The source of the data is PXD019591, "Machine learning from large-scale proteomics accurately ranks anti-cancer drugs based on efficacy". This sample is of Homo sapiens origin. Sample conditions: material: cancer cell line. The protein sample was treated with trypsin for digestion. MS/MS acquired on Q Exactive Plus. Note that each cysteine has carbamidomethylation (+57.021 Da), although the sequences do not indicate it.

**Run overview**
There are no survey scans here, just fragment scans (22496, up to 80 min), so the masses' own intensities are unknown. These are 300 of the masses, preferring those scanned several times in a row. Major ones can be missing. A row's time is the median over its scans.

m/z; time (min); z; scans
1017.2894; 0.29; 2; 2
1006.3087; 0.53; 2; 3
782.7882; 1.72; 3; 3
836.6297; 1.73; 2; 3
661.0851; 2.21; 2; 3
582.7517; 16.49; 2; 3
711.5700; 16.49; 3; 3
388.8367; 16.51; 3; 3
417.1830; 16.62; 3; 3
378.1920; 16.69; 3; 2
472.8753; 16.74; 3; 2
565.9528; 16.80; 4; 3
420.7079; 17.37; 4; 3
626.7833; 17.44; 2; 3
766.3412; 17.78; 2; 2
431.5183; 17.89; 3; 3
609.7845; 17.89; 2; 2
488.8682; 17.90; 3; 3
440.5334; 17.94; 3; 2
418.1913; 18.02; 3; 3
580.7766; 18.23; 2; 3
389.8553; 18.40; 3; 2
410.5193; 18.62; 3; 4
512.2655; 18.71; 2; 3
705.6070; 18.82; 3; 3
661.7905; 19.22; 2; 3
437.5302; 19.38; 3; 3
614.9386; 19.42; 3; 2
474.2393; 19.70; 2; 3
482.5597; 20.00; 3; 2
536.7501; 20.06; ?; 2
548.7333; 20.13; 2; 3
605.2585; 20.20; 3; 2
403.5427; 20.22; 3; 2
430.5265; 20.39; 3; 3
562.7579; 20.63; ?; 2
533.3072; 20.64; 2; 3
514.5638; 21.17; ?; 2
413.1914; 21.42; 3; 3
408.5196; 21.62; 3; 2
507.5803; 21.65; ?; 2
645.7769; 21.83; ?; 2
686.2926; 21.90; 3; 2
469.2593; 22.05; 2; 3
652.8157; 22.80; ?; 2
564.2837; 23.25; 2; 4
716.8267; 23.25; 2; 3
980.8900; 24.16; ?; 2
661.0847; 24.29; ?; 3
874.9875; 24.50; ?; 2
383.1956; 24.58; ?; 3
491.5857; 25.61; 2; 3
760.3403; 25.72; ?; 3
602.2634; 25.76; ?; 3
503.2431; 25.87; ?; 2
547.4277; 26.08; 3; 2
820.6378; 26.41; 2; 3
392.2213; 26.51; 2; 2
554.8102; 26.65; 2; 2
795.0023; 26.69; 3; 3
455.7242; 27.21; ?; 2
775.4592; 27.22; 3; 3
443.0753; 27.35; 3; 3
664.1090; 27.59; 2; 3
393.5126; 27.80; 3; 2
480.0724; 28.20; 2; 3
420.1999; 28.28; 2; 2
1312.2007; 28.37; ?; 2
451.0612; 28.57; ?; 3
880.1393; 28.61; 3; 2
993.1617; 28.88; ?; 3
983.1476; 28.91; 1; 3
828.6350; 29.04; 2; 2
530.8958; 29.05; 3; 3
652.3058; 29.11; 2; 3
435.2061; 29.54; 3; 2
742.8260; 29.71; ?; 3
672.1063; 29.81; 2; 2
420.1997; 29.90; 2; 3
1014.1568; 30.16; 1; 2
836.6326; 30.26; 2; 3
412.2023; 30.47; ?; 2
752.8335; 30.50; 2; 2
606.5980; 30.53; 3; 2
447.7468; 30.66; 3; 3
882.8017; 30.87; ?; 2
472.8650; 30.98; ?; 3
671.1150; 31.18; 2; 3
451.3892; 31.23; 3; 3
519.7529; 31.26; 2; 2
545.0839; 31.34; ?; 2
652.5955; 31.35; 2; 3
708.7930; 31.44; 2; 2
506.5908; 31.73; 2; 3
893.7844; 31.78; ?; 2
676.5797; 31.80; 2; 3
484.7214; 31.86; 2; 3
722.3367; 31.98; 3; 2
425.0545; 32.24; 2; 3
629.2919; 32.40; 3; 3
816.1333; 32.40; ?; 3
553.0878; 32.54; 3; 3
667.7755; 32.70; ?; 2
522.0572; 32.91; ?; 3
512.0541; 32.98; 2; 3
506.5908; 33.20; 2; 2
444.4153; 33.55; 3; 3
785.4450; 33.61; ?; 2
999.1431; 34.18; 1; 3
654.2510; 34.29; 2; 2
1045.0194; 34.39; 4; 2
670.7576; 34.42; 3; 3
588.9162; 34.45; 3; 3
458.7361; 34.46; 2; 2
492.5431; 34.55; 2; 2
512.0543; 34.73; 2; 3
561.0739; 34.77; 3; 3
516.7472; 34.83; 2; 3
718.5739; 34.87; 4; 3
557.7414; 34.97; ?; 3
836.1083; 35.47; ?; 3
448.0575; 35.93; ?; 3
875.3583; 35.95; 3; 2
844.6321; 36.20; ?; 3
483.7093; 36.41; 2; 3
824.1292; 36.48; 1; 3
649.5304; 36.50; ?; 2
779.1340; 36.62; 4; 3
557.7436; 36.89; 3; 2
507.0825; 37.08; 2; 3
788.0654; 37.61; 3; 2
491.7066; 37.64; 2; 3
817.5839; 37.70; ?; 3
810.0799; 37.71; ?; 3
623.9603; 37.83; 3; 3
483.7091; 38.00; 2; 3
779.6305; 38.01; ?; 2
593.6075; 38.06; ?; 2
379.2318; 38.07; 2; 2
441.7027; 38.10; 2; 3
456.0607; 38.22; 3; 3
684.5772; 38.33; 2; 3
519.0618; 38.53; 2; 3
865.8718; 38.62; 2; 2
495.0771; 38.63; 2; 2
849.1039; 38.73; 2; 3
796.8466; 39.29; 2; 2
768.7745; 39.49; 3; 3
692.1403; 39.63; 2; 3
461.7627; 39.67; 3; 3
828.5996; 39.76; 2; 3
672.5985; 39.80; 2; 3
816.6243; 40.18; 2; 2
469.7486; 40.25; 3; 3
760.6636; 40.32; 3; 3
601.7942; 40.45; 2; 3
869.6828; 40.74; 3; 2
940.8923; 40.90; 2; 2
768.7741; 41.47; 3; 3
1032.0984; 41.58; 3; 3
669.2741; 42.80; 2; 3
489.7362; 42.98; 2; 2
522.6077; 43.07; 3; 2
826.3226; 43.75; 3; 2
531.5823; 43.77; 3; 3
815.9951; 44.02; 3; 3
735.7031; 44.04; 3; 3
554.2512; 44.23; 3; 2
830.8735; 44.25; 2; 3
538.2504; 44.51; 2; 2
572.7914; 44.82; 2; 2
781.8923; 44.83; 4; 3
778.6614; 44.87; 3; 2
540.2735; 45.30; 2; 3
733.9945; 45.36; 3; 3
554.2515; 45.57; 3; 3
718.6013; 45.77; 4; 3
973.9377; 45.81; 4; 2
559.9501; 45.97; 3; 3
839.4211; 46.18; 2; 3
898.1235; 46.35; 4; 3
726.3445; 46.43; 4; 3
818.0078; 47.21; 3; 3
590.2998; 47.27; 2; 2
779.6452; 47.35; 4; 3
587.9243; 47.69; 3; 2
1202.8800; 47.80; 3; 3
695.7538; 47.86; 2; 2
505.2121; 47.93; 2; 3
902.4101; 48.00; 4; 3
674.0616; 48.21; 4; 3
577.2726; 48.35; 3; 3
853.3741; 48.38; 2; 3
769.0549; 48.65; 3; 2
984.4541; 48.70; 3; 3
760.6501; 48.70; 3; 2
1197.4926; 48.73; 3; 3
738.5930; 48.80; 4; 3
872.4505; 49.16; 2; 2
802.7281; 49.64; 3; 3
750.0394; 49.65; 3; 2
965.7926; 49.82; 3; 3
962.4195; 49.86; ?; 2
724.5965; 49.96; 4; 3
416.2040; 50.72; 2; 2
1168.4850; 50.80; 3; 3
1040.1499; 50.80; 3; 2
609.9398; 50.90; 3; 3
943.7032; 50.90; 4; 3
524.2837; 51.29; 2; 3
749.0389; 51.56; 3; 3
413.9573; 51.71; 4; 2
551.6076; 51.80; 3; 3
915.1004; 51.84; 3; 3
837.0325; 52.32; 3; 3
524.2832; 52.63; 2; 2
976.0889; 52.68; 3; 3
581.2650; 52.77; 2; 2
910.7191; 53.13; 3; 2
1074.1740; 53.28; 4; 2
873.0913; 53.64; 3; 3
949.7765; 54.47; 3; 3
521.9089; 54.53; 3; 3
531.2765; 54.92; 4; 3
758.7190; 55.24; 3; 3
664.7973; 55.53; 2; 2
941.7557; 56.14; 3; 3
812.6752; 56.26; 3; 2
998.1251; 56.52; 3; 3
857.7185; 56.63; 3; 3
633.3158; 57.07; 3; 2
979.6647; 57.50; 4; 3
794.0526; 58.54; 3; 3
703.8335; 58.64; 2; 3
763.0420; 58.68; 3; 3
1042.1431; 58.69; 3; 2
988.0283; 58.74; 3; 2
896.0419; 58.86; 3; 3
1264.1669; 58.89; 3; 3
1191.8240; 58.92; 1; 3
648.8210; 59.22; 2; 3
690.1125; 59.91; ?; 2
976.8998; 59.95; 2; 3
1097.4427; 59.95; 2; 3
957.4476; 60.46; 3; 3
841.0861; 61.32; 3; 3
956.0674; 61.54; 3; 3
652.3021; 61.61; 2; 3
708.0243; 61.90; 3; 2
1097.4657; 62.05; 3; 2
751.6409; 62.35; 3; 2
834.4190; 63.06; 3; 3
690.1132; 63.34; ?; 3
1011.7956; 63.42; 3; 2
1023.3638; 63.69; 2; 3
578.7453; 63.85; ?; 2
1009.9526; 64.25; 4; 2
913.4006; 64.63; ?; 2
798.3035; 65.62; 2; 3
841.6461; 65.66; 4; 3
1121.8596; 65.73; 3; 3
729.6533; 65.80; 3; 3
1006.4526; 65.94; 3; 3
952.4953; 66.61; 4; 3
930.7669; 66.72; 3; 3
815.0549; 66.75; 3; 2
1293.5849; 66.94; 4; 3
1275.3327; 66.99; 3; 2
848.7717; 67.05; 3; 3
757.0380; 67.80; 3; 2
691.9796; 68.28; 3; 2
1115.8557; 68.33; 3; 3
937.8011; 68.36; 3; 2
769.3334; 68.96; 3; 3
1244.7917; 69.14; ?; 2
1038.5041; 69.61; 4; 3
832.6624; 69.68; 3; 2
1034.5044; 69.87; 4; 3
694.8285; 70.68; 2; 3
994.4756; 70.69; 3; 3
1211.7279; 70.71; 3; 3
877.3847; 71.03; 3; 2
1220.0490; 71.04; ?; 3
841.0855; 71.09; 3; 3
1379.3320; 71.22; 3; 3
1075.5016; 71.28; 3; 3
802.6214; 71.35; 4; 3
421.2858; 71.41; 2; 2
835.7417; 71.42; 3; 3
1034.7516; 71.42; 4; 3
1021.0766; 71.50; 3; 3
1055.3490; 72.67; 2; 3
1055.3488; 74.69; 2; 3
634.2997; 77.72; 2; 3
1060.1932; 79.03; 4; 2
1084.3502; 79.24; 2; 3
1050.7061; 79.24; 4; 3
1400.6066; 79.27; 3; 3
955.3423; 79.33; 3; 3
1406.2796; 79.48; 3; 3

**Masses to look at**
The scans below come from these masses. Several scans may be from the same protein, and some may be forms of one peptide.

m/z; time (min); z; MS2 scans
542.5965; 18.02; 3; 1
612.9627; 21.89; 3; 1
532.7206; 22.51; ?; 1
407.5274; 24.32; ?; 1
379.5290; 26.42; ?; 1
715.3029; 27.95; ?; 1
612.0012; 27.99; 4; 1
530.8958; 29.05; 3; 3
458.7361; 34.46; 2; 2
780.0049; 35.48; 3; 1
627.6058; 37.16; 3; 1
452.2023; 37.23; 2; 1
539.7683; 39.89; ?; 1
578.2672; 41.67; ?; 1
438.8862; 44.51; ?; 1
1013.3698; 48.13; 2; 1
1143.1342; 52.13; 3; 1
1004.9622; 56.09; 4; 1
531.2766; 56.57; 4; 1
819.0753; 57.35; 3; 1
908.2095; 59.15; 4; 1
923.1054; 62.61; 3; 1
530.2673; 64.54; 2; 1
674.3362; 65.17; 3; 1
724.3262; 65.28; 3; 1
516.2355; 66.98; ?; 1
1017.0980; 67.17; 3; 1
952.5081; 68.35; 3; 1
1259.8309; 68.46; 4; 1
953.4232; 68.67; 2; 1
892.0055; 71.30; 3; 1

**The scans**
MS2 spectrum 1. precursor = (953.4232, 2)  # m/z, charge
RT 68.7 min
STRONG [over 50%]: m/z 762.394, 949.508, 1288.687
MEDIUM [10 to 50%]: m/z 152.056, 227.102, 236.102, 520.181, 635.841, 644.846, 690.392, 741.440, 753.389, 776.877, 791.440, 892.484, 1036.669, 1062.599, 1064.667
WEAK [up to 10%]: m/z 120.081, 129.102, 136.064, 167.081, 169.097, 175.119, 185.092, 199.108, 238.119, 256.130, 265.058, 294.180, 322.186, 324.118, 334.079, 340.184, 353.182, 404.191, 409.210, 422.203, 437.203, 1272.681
Potential peptides:
- VSS(+79.97)PS(+79.97)PELGTTPASIFR - possible, 60%
- VS(+79.97)SPS(+79.97)PELGTTPASIFR - possible, 40%
The fragments leave the site open.
Annotated peaks (first sequence): 120.08 imm F | 169.10 b2-H2O | 175.12 y1 | 199.11 internal TP | 227.10 internal PE | 256.13 b3-H3PO4 | 265.06 internal S(+79.97)P | 322.19 y2 | 340.18 internal PEL | 353.18 b4-H3PO4 | 520.18 b5-H3PO4 | 635.84 y12-H2O 2+ | 644.85 y12 2+ | 690.39 y6 | 776.88 y14 2+ | 791.44 y7 | 892.48 y8 | 949.51 y9 | 1062.60 y10 | 1288.69 y12

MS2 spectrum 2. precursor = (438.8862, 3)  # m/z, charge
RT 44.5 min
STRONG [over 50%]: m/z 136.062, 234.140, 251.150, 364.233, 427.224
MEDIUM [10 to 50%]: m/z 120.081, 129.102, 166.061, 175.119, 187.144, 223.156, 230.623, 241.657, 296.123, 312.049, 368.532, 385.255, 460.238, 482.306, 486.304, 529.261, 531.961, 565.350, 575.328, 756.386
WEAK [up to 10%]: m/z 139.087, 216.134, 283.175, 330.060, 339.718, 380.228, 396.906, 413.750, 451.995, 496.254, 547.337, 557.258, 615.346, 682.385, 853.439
Potential peptides:
- IHIPGGLS(+79.97)PESK - confident, 99%
Annotated peaks: 129.10 y1-H2O | 216.13 y2-H2O | 223.16 a2 | 230.62 y4 2+ | 251.15 b2 | 364.23 b3 | 427.22 y9-H3PO4 2+ | 460.24 y4 | 529.26 y5-H3PO4 | 547.34 a6 | 575.33 b6 | 756.39 y8-H3PO4 | 853.44 y9-H3PO4

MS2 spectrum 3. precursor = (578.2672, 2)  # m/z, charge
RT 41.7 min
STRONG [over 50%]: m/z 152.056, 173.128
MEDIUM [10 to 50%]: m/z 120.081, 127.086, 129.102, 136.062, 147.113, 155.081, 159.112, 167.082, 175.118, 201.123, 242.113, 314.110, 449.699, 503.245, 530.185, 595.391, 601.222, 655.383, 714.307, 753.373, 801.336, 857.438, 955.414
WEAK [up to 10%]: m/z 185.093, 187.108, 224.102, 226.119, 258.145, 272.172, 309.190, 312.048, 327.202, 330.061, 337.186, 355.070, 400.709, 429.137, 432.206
Potential peptides:
- SLGPSLATDKS(+79.97) - confident, 99%
Annotated peaks: 127.09 internal GP-CO | 155.08 internal GP | 167.08 internal PS-H2O | 173.13 a2 | 185.09 internal PS | 201.12 b2 | 224.10 internal GPS-H2O | 242.11 internal GPS | 258.15 b3 | 314.11 y2 | 337.19 b4-H2O | 400.71 y8-H3PO4 2+ | 429.14 y3 | 432.21 y4-H3PO4 | 449.70 y8 2+ | 503.25 y5-H3PO4 | 530.19 y4 | 601.22 y5 | 714.31 y6 | 801.34 y7 | 857.44 y9-H3PO4 | 955.41 y9

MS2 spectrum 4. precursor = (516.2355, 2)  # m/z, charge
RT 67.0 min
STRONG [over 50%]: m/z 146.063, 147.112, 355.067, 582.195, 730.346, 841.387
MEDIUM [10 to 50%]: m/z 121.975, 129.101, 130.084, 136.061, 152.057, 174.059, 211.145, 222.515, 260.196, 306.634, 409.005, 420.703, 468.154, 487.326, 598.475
Potential peptides:
- (+42.01)-MQY(+79.97)LNIK - confident, 99%
Annotated peaks: 129.10 y1-H2O | 130.08 y1-NH3 | 146.06 a1 | 147.11 y1 | 174.06 b1 | 260.20 y2 | 487.33 y4 | 730.35 y5 | 841.39 y6-NH3

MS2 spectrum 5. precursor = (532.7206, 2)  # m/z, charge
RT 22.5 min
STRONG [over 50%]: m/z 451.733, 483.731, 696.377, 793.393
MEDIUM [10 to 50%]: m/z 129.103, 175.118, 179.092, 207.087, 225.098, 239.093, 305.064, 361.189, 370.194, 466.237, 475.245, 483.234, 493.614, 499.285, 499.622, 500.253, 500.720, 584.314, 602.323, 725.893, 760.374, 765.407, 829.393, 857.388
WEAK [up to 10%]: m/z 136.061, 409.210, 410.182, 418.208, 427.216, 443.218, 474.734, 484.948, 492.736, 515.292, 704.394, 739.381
Potential peptides:
- HS(+79.97)PVQM(+15.99)NR - probable, 90%
Annotated peaks: 175.12 y1 | 207.09 b2-H3PO4 | 305.06 b2 | 483.73 precursor-H3PO4 2+ | 500.72 precursor-CH4SO 2+ | 696.38 y6-CH4SO | 760.37 y6 | 829.39 y7-H3PO4

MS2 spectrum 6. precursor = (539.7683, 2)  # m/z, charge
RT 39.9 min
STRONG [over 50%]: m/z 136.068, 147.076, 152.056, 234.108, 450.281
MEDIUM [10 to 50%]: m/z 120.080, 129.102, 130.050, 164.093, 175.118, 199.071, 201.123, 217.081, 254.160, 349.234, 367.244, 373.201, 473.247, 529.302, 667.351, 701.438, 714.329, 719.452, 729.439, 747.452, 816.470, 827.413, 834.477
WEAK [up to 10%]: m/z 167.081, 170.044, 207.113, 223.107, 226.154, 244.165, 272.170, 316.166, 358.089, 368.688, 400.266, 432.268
Potential peptides:
- RPLT(+79.97)PSLSQ - confident, 98%
Annotated peaks: 130.05 y1-NH3 | 147.08 y1 | 201.12 internal SL | 217.08 y2-NH3 | 234.11 y2 | 254.16 b2 | 349.23 b3-H2O | 367.24 b3 | 450.28 b4-H3PO4 | 714.33 b6-H2O | 747.45 b7-H3PO4 | 827.41 b7-H2O | 834.48 b8-H3PO4

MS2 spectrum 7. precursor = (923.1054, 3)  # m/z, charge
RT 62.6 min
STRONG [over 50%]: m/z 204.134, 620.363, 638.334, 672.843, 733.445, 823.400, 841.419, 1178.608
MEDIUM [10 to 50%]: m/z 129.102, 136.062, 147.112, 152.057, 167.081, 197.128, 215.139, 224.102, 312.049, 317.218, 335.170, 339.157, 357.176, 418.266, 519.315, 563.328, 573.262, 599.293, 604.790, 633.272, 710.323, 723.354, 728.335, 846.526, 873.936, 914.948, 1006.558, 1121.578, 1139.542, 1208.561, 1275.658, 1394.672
Potential peptides:
- ELNFSHLPSNSVS(+79.97)PGDCLLTTTLGK - likely, 75%
- ELNFSHLPSNS(+79.97)VSPGDCLLTTTLGK - unlikely, 20%
The fragments leave the site open.
Annotated peaks (first sequence): 129.10 y1-H2O | 147.11 y1 | 204.13 y2 | 215.14 a2 | 317.22 y3 | 357.18 b3 | 418.27 y4 | 519.32 y5 | 573.26 b5-H2O | 604.79 b11-H2O 2+ | 620.36 y6 | 638.33 y12 2+ | 672.84 y13-H3PO4 2+ | 710.32 b6-H2O | 728.34 b6 | 733.45 y7 | 823.40 b7-H2O | 841.42 b7 | 846.53 y8 | 914.95 y18-H3PO4 2+ | 1006.56 y9 | 1121.58 y10 | 1139.54 b10 | 1178.61 y11 | 1208.56 b11-H2O | 1275.66 y12 | 1394.67 b13-H3PO4

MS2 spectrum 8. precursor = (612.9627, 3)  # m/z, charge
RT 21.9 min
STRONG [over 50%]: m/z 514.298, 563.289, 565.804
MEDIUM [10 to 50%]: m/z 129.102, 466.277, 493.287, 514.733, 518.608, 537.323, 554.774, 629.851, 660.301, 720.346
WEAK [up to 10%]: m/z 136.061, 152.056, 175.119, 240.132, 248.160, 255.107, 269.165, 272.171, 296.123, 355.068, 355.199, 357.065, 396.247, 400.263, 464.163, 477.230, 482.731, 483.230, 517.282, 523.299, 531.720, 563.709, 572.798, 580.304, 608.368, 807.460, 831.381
Potential peptides:
- ANS(+79.97)PEKPPEAGAAHKPR - confident, 99%
Annotated peaks: 175.12 y1 | 255.11 b3-H3PO4 | 269.17 y4 2+ | 272.17 y2 | 355.20 internal PEK | 400.26 y3 | 517.28 y10 2+ | 537.32 y4 | 565.80 y11 2+ | 580.30 precursor-H3PO4 3+ | 608.37 y5 | 629.85 y12 2+ | 807.46 y8

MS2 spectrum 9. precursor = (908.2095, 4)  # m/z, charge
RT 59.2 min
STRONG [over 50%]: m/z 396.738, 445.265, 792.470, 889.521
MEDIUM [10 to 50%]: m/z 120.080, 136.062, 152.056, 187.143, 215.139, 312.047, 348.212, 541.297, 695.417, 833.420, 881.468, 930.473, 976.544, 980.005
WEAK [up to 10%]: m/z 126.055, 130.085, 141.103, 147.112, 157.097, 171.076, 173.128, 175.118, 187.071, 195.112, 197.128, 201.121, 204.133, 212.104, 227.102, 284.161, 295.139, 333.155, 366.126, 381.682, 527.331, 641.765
Potential peptides:
- LTS(+79.97)GKLSGINEIPRPFS(+79.97)PPVTSNTSPPPAAPLAR - possible, 45%
- LTSGKLS(+79.97)GINEIPRPFS(+79.97)PPVTSNTSPPPAAPLAR - unlikely, 35%
The fragments leave the site open.
Annotated peaks (first sequence): 120.08 imm F | 173.13 internal LS-CO | 175.12 y1 | 187.14 a2 | 195.11 internal PP | 197.13 b2-H2O | 201.12 internal LS | 215.14 b2 | 284.16 b3-H3PO4 | 348.21 y7 2+ | 396.74 y8 2+ | 445.27 y9 2+ | 527.33 y5 | 695.42 y7 | 792.47 y8 | 889.52 y9 | 930.47 b17-H3PO4 2+

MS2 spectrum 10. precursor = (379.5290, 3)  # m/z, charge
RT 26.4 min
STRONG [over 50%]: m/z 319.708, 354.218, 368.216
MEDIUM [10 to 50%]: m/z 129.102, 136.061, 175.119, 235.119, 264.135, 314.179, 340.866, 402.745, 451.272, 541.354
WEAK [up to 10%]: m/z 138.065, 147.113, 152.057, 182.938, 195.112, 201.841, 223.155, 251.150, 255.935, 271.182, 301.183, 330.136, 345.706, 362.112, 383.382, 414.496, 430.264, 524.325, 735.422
Potential peptides:
- HPPS(+79.97)PPLRR - confident, 99%
Annotated peaks: 175.12 y1 | 195.11 internal PP | 235.12 b2 | 271.18 y4 2+ | 319.71 y5 2+ | 354.22 y6-H3PO4 2+ | 362.11 internal PPS(+79.97) | 402.75 y7-H3PO4 2+ | 451.27 y8-H3PO4 2+ | 524.33 y4-NH3 | 541.35 y4

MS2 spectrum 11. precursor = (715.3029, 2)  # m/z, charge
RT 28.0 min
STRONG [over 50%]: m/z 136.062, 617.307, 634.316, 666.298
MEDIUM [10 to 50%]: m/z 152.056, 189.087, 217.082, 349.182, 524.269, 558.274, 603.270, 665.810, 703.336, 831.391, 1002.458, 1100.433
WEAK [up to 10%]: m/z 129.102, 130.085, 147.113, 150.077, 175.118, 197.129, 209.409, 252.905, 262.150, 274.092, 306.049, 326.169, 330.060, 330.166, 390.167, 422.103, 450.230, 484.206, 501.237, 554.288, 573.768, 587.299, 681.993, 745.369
Potential peptides:
- SELGNQS(+79.97)PSTSSR - confident, 99%
Annotated peaks: 175.12 y1 | 189.09 a2 | 217.08 b2 | 262.15 y2 | 330.17 b3 | 349.18 y3 | 450.23 y4 | 484.21 b5-NH3 | 558.27 y11-H3PO4 2+ | 634.32 y6 | 703.34 y7-H3PO4 | 831.39 y8-H3PO4 | 1002.46 y10-H3PO4 | 1100.43 y10

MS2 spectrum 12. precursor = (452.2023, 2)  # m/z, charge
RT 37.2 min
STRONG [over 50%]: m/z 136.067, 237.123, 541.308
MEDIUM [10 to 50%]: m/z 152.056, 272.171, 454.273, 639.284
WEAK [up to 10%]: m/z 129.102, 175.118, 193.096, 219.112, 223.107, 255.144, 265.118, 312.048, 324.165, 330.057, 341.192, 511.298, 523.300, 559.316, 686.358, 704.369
Potential peptides:
- TYSLS(+79.97)PR - probable, 95%
Annotated peaks: 175.12 y1 | 237.12 a2 | 255.14 y2-NH3 | 265.12 b2 | 272.17 y2 | 341.19 y3-H3PO4 | 454.27 y4-H3PO4 | 541.31 y5-H3PO4 | 639.28 y5 | 704.37 y6-H3PO4

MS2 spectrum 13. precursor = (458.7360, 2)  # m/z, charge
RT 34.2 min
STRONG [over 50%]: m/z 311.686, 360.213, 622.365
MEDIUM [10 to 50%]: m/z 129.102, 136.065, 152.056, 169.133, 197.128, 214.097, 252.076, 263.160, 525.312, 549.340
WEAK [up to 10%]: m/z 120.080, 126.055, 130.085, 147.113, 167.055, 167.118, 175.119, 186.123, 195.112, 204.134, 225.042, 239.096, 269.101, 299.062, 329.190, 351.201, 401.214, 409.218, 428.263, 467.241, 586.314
Potential peptides:
- T(+79.97)LPPPGVR - confident, 99%
Annotated peaks: 167.12 internal PP-CO | 175.12 y1 | 195.11 internal PP | 197.13 b2-H3PO4 | 263.16 y5 2+ | 311.69 y6 2+ | 351.20 internal PPGV | 428.26 y4 | 525.31 y5 | 622.37 y6

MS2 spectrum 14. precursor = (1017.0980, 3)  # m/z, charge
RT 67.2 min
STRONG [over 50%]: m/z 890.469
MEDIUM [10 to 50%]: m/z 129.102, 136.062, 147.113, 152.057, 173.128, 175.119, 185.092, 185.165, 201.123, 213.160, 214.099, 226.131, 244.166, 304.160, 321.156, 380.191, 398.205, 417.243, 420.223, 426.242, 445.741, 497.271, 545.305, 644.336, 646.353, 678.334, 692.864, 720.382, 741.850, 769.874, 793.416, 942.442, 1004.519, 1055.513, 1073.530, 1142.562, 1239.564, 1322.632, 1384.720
Potential peptides:
- SLTTECHLLDS(+79.97)PGLNCS(+79.97)NPFTQLER - confident, 98%
Annotated peaks: 173.13 a2 | 175.12 y1 | 201.12 b2 | 304.16 y2 | 417.24 y3 | 445.74 y7 2+ | 545.31 y4 | 646.35 y5 | 793.42 y6 | 890.47 y7 | 942.44 b8 | 1004.52 y8 | 1055.51 b9 | 1073.53 y9-H3PO4 | 1239.56 b11-H3PO4

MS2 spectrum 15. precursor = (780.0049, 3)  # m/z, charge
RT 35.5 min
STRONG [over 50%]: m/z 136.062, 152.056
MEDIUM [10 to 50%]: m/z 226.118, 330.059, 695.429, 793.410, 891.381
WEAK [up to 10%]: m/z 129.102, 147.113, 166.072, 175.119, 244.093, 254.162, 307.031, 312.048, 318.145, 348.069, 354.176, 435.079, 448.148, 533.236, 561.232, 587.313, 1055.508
Potential peptides:
- NEM(+15.99)GIPQQTTS(+79.97)PENAGPQNTK - likely, 70%
- NEM(+15.99)GIPQQTT(+79.97)SPENAGPQNTK - unlikely, 10%
- NEM(+15.99)GIPQQT(+79.97)TSPENAGPQNTK - unlikely, 5%
The fragments leave the site open.
Annotated peaks (first sequence): 129.10 y1-H2O | 147.11 y1 | 244.09 b2 | 448.15 b4 | 533.24 a5 | 561.23 b5 | 587.31 y5 | 1055.51 y10

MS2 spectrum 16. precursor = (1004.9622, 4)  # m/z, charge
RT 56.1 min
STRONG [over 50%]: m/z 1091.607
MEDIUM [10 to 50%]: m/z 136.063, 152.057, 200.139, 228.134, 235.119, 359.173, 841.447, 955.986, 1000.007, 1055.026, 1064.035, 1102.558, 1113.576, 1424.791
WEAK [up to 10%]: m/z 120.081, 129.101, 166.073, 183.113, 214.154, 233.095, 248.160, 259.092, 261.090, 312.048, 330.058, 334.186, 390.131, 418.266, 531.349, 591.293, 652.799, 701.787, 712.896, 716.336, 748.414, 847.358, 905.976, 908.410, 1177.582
Potential peptides:
- NIMTQQKDS(+79.97)FEMEEVQSTEGEAPHVPATYQLGLTK - likely, 80%
- NIMT(+79.97)QQKDSFEMEEVQSTEGEAPHVPATYQLGLTK - unlikely, 5%
The fragments leave the site open.
Annotated peaks (first sequence): 120.08 imm F | 129.10 y1-H2O | 200.14 a2 | 228.13 b2 | 233.10 internal MT | 235.12 internal PH | 248.16 y2 | 259.09 internal EE | 261.09 internal EM | 334.19 internal PHV | 359.17 b3 | 390.13 internal EME | 418.27 y4 | 531.35 y5 | 652.80 b11-H3PO4 2+ | 701.79 b11 2+ | 712.90 y13 2+ | 716.34 b6 | 748.41 y14 2+ | 841.45 y16 2+ | 847.36 b14-H3PO4 2+ | 905.98 y17 2+ | 1000.01 y19 2+ | 1055.03 y20-H2O 2+ | 1064.04 y20 2+ | 1091.61 y10 | 1113.58 y21 2+ | 1424.79 y13

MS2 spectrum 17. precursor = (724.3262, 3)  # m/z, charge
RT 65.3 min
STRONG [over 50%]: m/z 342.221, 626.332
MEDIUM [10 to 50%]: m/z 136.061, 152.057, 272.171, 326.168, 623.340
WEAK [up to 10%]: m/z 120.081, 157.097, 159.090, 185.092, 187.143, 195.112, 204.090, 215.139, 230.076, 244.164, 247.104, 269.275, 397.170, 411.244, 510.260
Potential peptides:
- (+42.01)-MEPS(+79.97)PAAGGLETTRLVS(+79.97)PR - possible, 45%
Annotated peaks: 272.17 y2 | 326.17 y5 2+ | 626.33 y10 2+

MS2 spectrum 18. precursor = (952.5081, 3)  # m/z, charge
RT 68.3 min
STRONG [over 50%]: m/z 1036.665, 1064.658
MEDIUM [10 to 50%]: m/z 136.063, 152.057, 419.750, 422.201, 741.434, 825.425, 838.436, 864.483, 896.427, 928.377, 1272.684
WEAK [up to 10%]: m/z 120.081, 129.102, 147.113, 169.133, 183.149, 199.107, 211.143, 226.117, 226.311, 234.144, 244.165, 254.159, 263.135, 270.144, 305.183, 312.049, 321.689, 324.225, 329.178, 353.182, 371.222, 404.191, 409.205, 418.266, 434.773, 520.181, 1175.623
Potential peptides:
- RPPPPPVPLLPPGTS(+79.97)PPVDPFTTLASK - likely, 80%
- RPPPPPVPLLPPGT(+79.97)SPPVDPFTTLASK - unlikely, 10%
The fragments leave the site open.
Annotated peaks (first sequence): 120.08 imm F | 129.10 y1-H2O | 147.11 y1 | 183.15 internal PL-CO | 211.14 internal PL | 234.14 y2 | 254.16 b2 | 305.18 y3 | 321.69 b6 2+ | 324.23 internal PLL | 353.18 internal PPGT | 371.22 b7 2+ | 409.21 internal PPVD | 418.27 y4 | 419.75 b8 2+ | 520.18 internal PPGTS(+79.97) | 741.43 b7 | 864.48 y8 | 896.43 y17 2+ | 1036.67 a10 | 1064.66 b10 | 1175.62 y11 | 1272.68 y12

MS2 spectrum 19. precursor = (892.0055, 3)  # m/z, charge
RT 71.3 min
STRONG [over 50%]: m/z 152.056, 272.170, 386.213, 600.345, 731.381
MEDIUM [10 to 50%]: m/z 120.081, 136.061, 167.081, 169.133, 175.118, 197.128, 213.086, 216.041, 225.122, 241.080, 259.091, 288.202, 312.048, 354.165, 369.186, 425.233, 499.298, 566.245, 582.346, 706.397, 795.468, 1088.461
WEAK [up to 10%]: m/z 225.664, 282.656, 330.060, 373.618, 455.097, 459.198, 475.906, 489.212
Potential peptides:
- (-17.03)-QLEETNNDYET(+79.97)ADGGY(+79.97)MTLNPR - possible, 45%
- (-17.03)-QLEET(+79.97)NNDYETADGGY(+79.97)MTLNPR - unlikely, 25%
- (-17.03)-QLEETNNDY(+79.97)ETADGGY(+79.97)MTLNPR - unlikely, 15%
The fragments leave the site open.
Annotated peaks (first sequence): 175.12 y1 | 197.13 a2 | 216.04 imm Y(ph) | 225.12 b2 | 241.08 internal EE-H2O | 259.09 internal EE | 272.17 y2 | 354.17 b3 | 369.19 y3-NH3 | 386.21 y3 | 499.30 y4 | 566.25 b5-H2O | 600.35 y5 | 731.38 y6 | 1088.46 y9

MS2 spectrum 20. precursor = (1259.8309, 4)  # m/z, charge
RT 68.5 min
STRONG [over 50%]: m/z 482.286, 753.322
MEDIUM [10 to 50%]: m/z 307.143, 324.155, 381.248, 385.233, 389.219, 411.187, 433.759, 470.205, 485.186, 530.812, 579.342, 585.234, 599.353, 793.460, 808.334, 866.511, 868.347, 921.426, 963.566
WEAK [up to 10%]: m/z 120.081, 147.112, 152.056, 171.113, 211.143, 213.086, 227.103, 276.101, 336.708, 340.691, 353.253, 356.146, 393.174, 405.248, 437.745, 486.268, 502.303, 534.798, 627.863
Potential peptides: unassigned

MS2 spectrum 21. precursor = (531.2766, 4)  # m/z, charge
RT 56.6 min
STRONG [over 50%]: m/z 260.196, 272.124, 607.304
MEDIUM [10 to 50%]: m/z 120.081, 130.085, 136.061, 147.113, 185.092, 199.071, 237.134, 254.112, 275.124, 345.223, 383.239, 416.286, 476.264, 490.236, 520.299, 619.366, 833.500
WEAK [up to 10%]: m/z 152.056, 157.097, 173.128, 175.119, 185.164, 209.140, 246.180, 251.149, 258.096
Potential peptides:
- SPS(+79.97)ELFAQHIVTIVHHVK - likely, 65%
- S(+79.97)PSELFAQHIVTIVHHVK - unlikely, 35%
The fragments leave the site open.
Annotated peaks (first sequence): 120.08 imm F | 130.09 y1-NH3 | 147.11 y1 | 157.10 a2 | 185.09 b2 | 209.14 internal VH-CO | 237.13 internal VH | 246.18 y2 | 251.15 internal HI | 254.11 b3-H3PO4 | 275.12 internal HH | 383.24 y3 | 490.24 b9-H3PO4 2+ | 520.30 y4 | 619.37 y5 | 833.50 y7

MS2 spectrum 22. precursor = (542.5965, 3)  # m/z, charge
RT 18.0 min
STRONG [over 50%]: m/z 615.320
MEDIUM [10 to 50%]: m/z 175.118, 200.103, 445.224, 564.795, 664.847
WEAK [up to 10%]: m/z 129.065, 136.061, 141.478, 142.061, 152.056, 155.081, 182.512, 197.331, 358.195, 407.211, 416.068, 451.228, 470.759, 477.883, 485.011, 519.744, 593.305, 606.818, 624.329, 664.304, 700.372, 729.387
Potential peptides:
- AGAVTSTPNRNS(+79.97)SKR - possible, 50%
- AGAVTSTPNRNSS(+79.97)KR - possible, 40%
The fragments leave the site open.
Annotated peaks (first sequence): 129.07 b2 | 175.12 y1 | 200.10 b3 | 470.76 y8-H3PO4 2+ | 519.74 y8 2+ | 564.80 y10-H3PO4 2+ | 615.32 y11-H3PO4 2+ | 664.30 y11 2+ | 664.85 y12-H3PO4 2+ | 700.37 y13-H3PO4 2+

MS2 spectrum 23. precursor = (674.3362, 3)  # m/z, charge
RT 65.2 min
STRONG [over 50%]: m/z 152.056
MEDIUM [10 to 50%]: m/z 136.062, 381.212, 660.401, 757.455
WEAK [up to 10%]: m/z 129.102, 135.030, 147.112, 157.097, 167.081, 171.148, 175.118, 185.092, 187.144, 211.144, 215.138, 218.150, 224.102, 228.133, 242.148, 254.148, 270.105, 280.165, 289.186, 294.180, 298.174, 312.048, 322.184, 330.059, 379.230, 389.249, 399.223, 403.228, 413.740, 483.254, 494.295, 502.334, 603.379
Potential peptides:
- SPLTILQDDNS(+79.97)PGTLTLR - confident, 98%
Annotated peaks: 157.10 a2 | 167.08 b2-H2O | 175.12 y1 | 185.09 b2 | 280.17 b3-H2O | 298.17 b3 | 379.23 y7 2+ | 381.21 b4-H2O | 389.25 y3 | 399.22 b4 | 413.74 y8-H3PO4 2+ | 494.30 b5-H2O | 502.33 y4 | 603.38 y5 | 660.40 y6 | 757.46 y7

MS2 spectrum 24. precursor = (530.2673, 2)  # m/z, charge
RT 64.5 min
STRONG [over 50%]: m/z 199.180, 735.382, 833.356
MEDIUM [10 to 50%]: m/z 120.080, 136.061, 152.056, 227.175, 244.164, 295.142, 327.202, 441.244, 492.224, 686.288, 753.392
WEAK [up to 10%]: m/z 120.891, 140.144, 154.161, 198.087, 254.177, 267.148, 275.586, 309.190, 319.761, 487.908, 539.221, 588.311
Potential peptides:
- ILFFNT(+79.97)PK - confident, 99%
Annotated peaks: 120.08 imm F | 199.18 a2 | 227.18 b2 | 244.16 y2 | 267.15 internal FF-CO | 295.14 internal FF | 327.20 y3-H3PO4 | 441.24 y4-H3PO4 | 539.22 y4 | 588.31 y5-H3PO4 | 686.29 y5 | 735.38 y6-H3PO4 | 833.36 y6

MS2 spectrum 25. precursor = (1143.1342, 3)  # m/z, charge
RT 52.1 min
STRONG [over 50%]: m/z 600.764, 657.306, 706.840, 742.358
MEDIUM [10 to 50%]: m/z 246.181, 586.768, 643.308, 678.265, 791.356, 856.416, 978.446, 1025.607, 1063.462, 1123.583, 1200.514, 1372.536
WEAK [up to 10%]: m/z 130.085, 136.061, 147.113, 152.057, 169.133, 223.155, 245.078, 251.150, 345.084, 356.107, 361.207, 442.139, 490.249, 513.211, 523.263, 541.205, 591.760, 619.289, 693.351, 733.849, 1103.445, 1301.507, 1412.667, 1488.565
Potential peptides: no reliable match

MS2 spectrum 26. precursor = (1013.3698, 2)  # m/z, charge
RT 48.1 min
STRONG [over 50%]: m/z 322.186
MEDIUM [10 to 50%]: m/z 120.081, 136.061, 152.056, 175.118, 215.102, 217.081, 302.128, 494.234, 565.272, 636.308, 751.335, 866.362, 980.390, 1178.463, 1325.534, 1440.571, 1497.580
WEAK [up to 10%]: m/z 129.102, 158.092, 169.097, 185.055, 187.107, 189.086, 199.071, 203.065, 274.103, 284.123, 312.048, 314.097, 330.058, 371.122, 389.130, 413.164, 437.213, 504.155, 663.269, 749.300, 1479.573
Potential peptides:
- VDSEGDFS(+79.97)ENDDAAGDFR - confident, 99%
Annotated peaks: 120.08 imm F | 158.09 y1-NH3 | 175.12 y1 | 185.06 internal DS-H2O | 187.11 a2 | 189.09 internal SE-CO | 199.07 internal SE-H2O | 203.07 internal DS | 215.10 b2 | 217.08 internal SE | 274.10 internal SEG | 284.12 b3-H2O | 322.19 y2 | 389.13 internal DSEG | 413.16 b4-H2O | 437.21 y3 | 494.23 y4 | 565.27 y5 | 636.31 y6 | 663.27 y12-H3PO4 2+ | 749.30 y14-H3PO4 2+ | 751.34 y7 | 866.36 y8 | 1178.46 y11-H3PO4 | 1325.53 y12-H3PO4 | 1440.57 y13-H3PO4 | 1497.58 y14-H3PO4

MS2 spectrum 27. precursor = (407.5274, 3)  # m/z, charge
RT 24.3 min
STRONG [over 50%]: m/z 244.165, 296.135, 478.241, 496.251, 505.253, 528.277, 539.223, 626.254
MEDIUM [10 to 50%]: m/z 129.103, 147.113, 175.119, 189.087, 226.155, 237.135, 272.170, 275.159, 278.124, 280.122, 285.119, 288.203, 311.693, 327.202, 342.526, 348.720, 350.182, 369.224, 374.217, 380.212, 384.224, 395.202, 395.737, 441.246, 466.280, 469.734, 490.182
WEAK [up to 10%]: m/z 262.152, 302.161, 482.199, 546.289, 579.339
Potential peptides:
- SAHVTVSGGT(+79.97)PK - confident, 99%
Annotated peaks: 129.10 y1-H2O | 147.11 y1 | 226.16 y2-H2O | 237.14 internal HV | 244.17 y2 | 278.12 b3-H2O | 296.14 b3 | 327.20 y3-H3PO4 | 384.22 y4-H3PO4 | 395.20 b4 | 441.25 y5-H3PO4 | 478.24 b5-H2O | 482.20 y4 | 496.25 b5 | 528.28 y6-H3PO4 | 539.22 y5 | 626.25 y6

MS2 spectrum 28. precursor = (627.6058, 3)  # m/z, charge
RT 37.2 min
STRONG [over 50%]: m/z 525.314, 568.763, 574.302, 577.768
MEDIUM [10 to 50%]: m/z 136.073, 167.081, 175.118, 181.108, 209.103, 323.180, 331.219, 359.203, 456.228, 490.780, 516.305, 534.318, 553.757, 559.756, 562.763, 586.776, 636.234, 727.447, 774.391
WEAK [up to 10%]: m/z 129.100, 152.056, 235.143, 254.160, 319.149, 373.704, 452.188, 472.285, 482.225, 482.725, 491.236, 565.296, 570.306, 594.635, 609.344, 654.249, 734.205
Potential peptides:
- HAQDS(+79.97)DPRS(+79.97)PTLGIAR - probable, 90%
Annotated peaks: 175.12 y1 | 181.11 a2 | 209.10 b2 | 254.16 internal PR | 319.15 b3-H2O | 452.19 b4 | 525.31 y10-H3PO4 2+ | 565.30 y10-H2O 2+ | 574.30 y10 2+ | 636.23 b6-H3PO4 | 727.45 y7 | 734.21 b6

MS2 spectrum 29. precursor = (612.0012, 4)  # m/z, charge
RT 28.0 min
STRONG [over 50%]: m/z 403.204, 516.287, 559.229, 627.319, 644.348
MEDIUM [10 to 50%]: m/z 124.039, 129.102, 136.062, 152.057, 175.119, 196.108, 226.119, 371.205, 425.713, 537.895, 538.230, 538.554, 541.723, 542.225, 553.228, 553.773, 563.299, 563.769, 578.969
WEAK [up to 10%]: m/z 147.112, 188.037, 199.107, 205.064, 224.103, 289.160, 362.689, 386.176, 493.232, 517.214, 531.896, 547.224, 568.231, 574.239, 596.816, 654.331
Potential peptides:
- GM(+15.99)KDDKEEEEDGTGS(+79.97)PQLNNR - likely, 70%
- GM(+15.99)KDDKEEEEDGT(+79.97)GSPQLNNR - unlikely, 20%
The fragments leave the site open.
Annotated peaks (first sequence): 175.12 y1 | 205.06 b2 | 289.16 y2 | 362.69 y6-NH3 2+ | 371.21 y6 2+ | 386.18 y3-NH3 | 403.20 y3 | 516.29 y4 | 627.32 y5-NH3 | 644.35 y5

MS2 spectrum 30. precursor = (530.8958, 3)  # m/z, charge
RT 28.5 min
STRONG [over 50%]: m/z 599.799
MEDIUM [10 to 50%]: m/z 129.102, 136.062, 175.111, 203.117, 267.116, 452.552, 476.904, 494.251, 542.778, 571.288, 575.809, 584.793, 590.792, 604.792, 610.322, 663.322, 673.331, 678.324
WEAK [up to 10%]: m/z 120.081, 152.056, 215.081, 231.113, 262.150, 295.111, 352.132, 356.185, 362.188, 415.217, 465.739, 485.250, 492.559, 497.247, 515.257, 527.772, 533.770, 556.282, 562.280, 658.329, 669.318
Potential peptides:
- M(+15.99)FGGPGTASRPSS(+79.97)SR - possible, 50%
- M(+15.99)FGGPGTASRPS(+79.97)SSR - unlikely, 30%
- M(+15.99)FGGPGTAS(+79.97)RPSSSR - unlikely, 10%
- M(+15.99)FGGPGTASRPSSS(+79.97)R - unlikely, 5%
The fragments leave the site open.
Annotated peaks (first sequence): 120.08 imm F | 215.08 y3 2+ | 231.11 b2-CH4SO | 262.15 y2 | 267.12 a2 | 295.11 b2 | 352.13 b3 | 415.22 y8-H3PO4 2+ | 465.74 y9-H3PO4 2+ | 494.25 y10-H3PO4 2+ | 515.26 y5-H3PO4 | 542.78 y11-H3PO4 2+ | 571.29 y12-H3PO4 2+ | 599.80 y13-H3PO4 2+ | 673.33 y14-H3PO4 2+

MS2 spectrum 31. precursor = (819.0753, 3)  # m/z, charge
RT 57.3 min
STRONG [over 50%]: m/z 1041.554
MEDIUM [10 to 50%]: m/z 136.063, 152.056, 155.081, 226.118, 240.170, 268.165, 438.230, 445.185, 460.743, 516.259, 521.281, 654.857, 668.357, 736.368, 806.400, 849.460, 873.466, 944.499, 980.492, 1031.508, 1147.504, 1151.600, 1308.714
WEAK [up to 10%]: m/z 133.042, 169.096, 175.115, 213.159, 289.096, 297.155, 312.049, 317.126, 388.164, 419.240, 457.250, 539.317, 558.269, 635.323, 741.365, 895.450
Potential peptides:
- TPIQVESS(+79.97)PQPGLPAGEQLEGLK - likely, 70%
- TPIQVES(+79.97)SPQPGLPAGEQLEGLK - unlikely, 15%
The fragments leave the site open.
Annotated peaks (first sequence): 226.12 internal PAG | 268.17 internal PGL | 521.28 y10 2+ | 539.32 b5 | 654.86 y13 2+ | 668.36 b6 | 873.47 y8 | 944.50 y9 | 1041.55 y10 | 1147.50 b10 | 1308.71 y13

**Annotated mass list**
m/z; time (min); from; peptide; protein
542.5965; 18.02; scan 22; AGAVTSTPNRNS(+79.97)SKR (site uncertain); PPM1H
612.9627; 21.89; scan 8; ANS(+79.97)PEKPPEAGAAHKPR; LRWD1
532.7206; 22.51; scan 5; HS(+79.97)PVQM(+15.99)NR; FCHO2
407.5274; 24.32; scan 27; SAHVTVSGGT(+79.97)PK; NUSAP1
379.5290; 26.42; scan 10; HPPS(+79.97)PPLRR; PEAR1
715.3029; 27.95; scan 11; SELGNQS(+79.97)PSTSSR; TOR1AIP1
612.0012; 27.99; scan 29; GM(+15.99)KDDKEEEEDGTGS(+79.97)PQLNNR (site uncertain); ARRB1
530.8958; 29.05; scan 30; M(+15.99)FGGPGTASRPSS(+79.97)SR (site uncertain); VIM
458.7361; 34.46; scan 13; T(+79.97)LPPPGVR; DHX29
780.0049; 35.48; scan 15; NEM(+15.99)GIPQQTTS(+79.97)PENAGPQNTK (site uncertain); DLGAP5
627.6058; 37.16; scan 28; HAQDS(+79.97)DPRS(+79.97)PTLGIAR; CDCA3
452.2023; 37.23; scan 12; TYSLS(+79.97)PR; LDB1
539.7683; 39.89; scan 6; RPLT(+79.97)PSLSQ; CCDC88B
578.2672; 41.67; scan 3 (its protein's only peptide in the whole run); SLGPSLATDKS(+79.97); TMX1 (rests on one peptide)
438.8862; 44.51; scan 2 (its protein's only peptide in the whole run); IHIPGGLS(+79.97)PESK; EEFSEC (rests on one peptide)
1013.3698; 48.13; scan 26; VDSEGDFS(+79.97)ENDDAAGDFR; AKAP8
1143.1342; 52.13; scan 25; unknown; -
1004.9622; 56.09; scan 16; NIMTQQKDS(+79.97)FEMEEVQSTEGEAPHVPATYQLGLTK (site uncertain); ITPRID2
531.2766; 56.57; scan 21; SPS(+79.97)ELFAQHIVTIVHHVK (site uncertain); THRAP3
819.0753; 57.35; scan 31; TPIQVESS(+79.97)PQPGLPAGEQLEGLK (site uncertain); CDCA3
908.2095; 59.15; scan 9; LTS(+79.97)GKLSGINEIPRPFS(+79.97)PPVTSNTSPPPAAPLAR (only a guess); FCHO2, if the peptide is right
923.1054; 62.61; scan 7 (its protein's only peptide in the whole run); ELNFSHLPSNSVS(+79.97)PGDCLLTTTLGK (site uncertain); BLM (rests on one peptide)
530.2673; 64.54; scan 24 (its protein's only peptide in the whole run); ILFFNT(+79.97)PK; PSMD8 (rests on one peptide)
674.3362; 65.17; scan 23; SPLTILQDDNS(+79.97)PGTLTLR; CDCA3
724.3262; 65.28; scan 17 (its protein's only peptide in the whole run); (+42.01)-MEPS(+79.97)PAAGGLETTRLVS(+79.97)PR (only a guess); SLC30A3, if the peptide is right (rests on one peptide)
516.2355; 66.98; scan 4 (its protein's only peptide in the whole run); (+42.01)-MQY(+79.97)LNIK; JAK1 (rests on one peptide)
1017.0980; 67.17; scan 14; SLTTECHLLDS(+79.97)PGLNCS(+79.97)NPFTQLER; DLGAP5
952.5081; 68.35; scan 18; RPPPPPVPLLPPGTS(+79.97)PPVDPFTTLASK (site uncertain); SYNJ1
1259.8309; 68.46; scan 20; unknown; -
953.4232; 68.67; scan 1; VSS(+79.97)PS(+79.97)PELGTTPASIFR (site uncertain); GAS2L1
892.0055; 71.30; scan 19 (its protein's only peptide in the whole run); (-17.03)-QLEETNNDYET(+79.97)ADGGY(+79.97)MTLNPR (site uncertain); FCGR2A (rests on one peptide)

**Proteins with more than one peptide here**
- Scans 14 and 15: 2 peptides of Disks large-associated protein 5 (DLGAP5, Q15398). These scans cover residues 652-672 and 796-820 of its 846 residues.
- Scans 23, 28 and 31: 3 peptides of Cell division cycle-associated protein 3 (CDCA3, Q99618). These scans cover residues 37-75 and 199-216 of its 268 residues.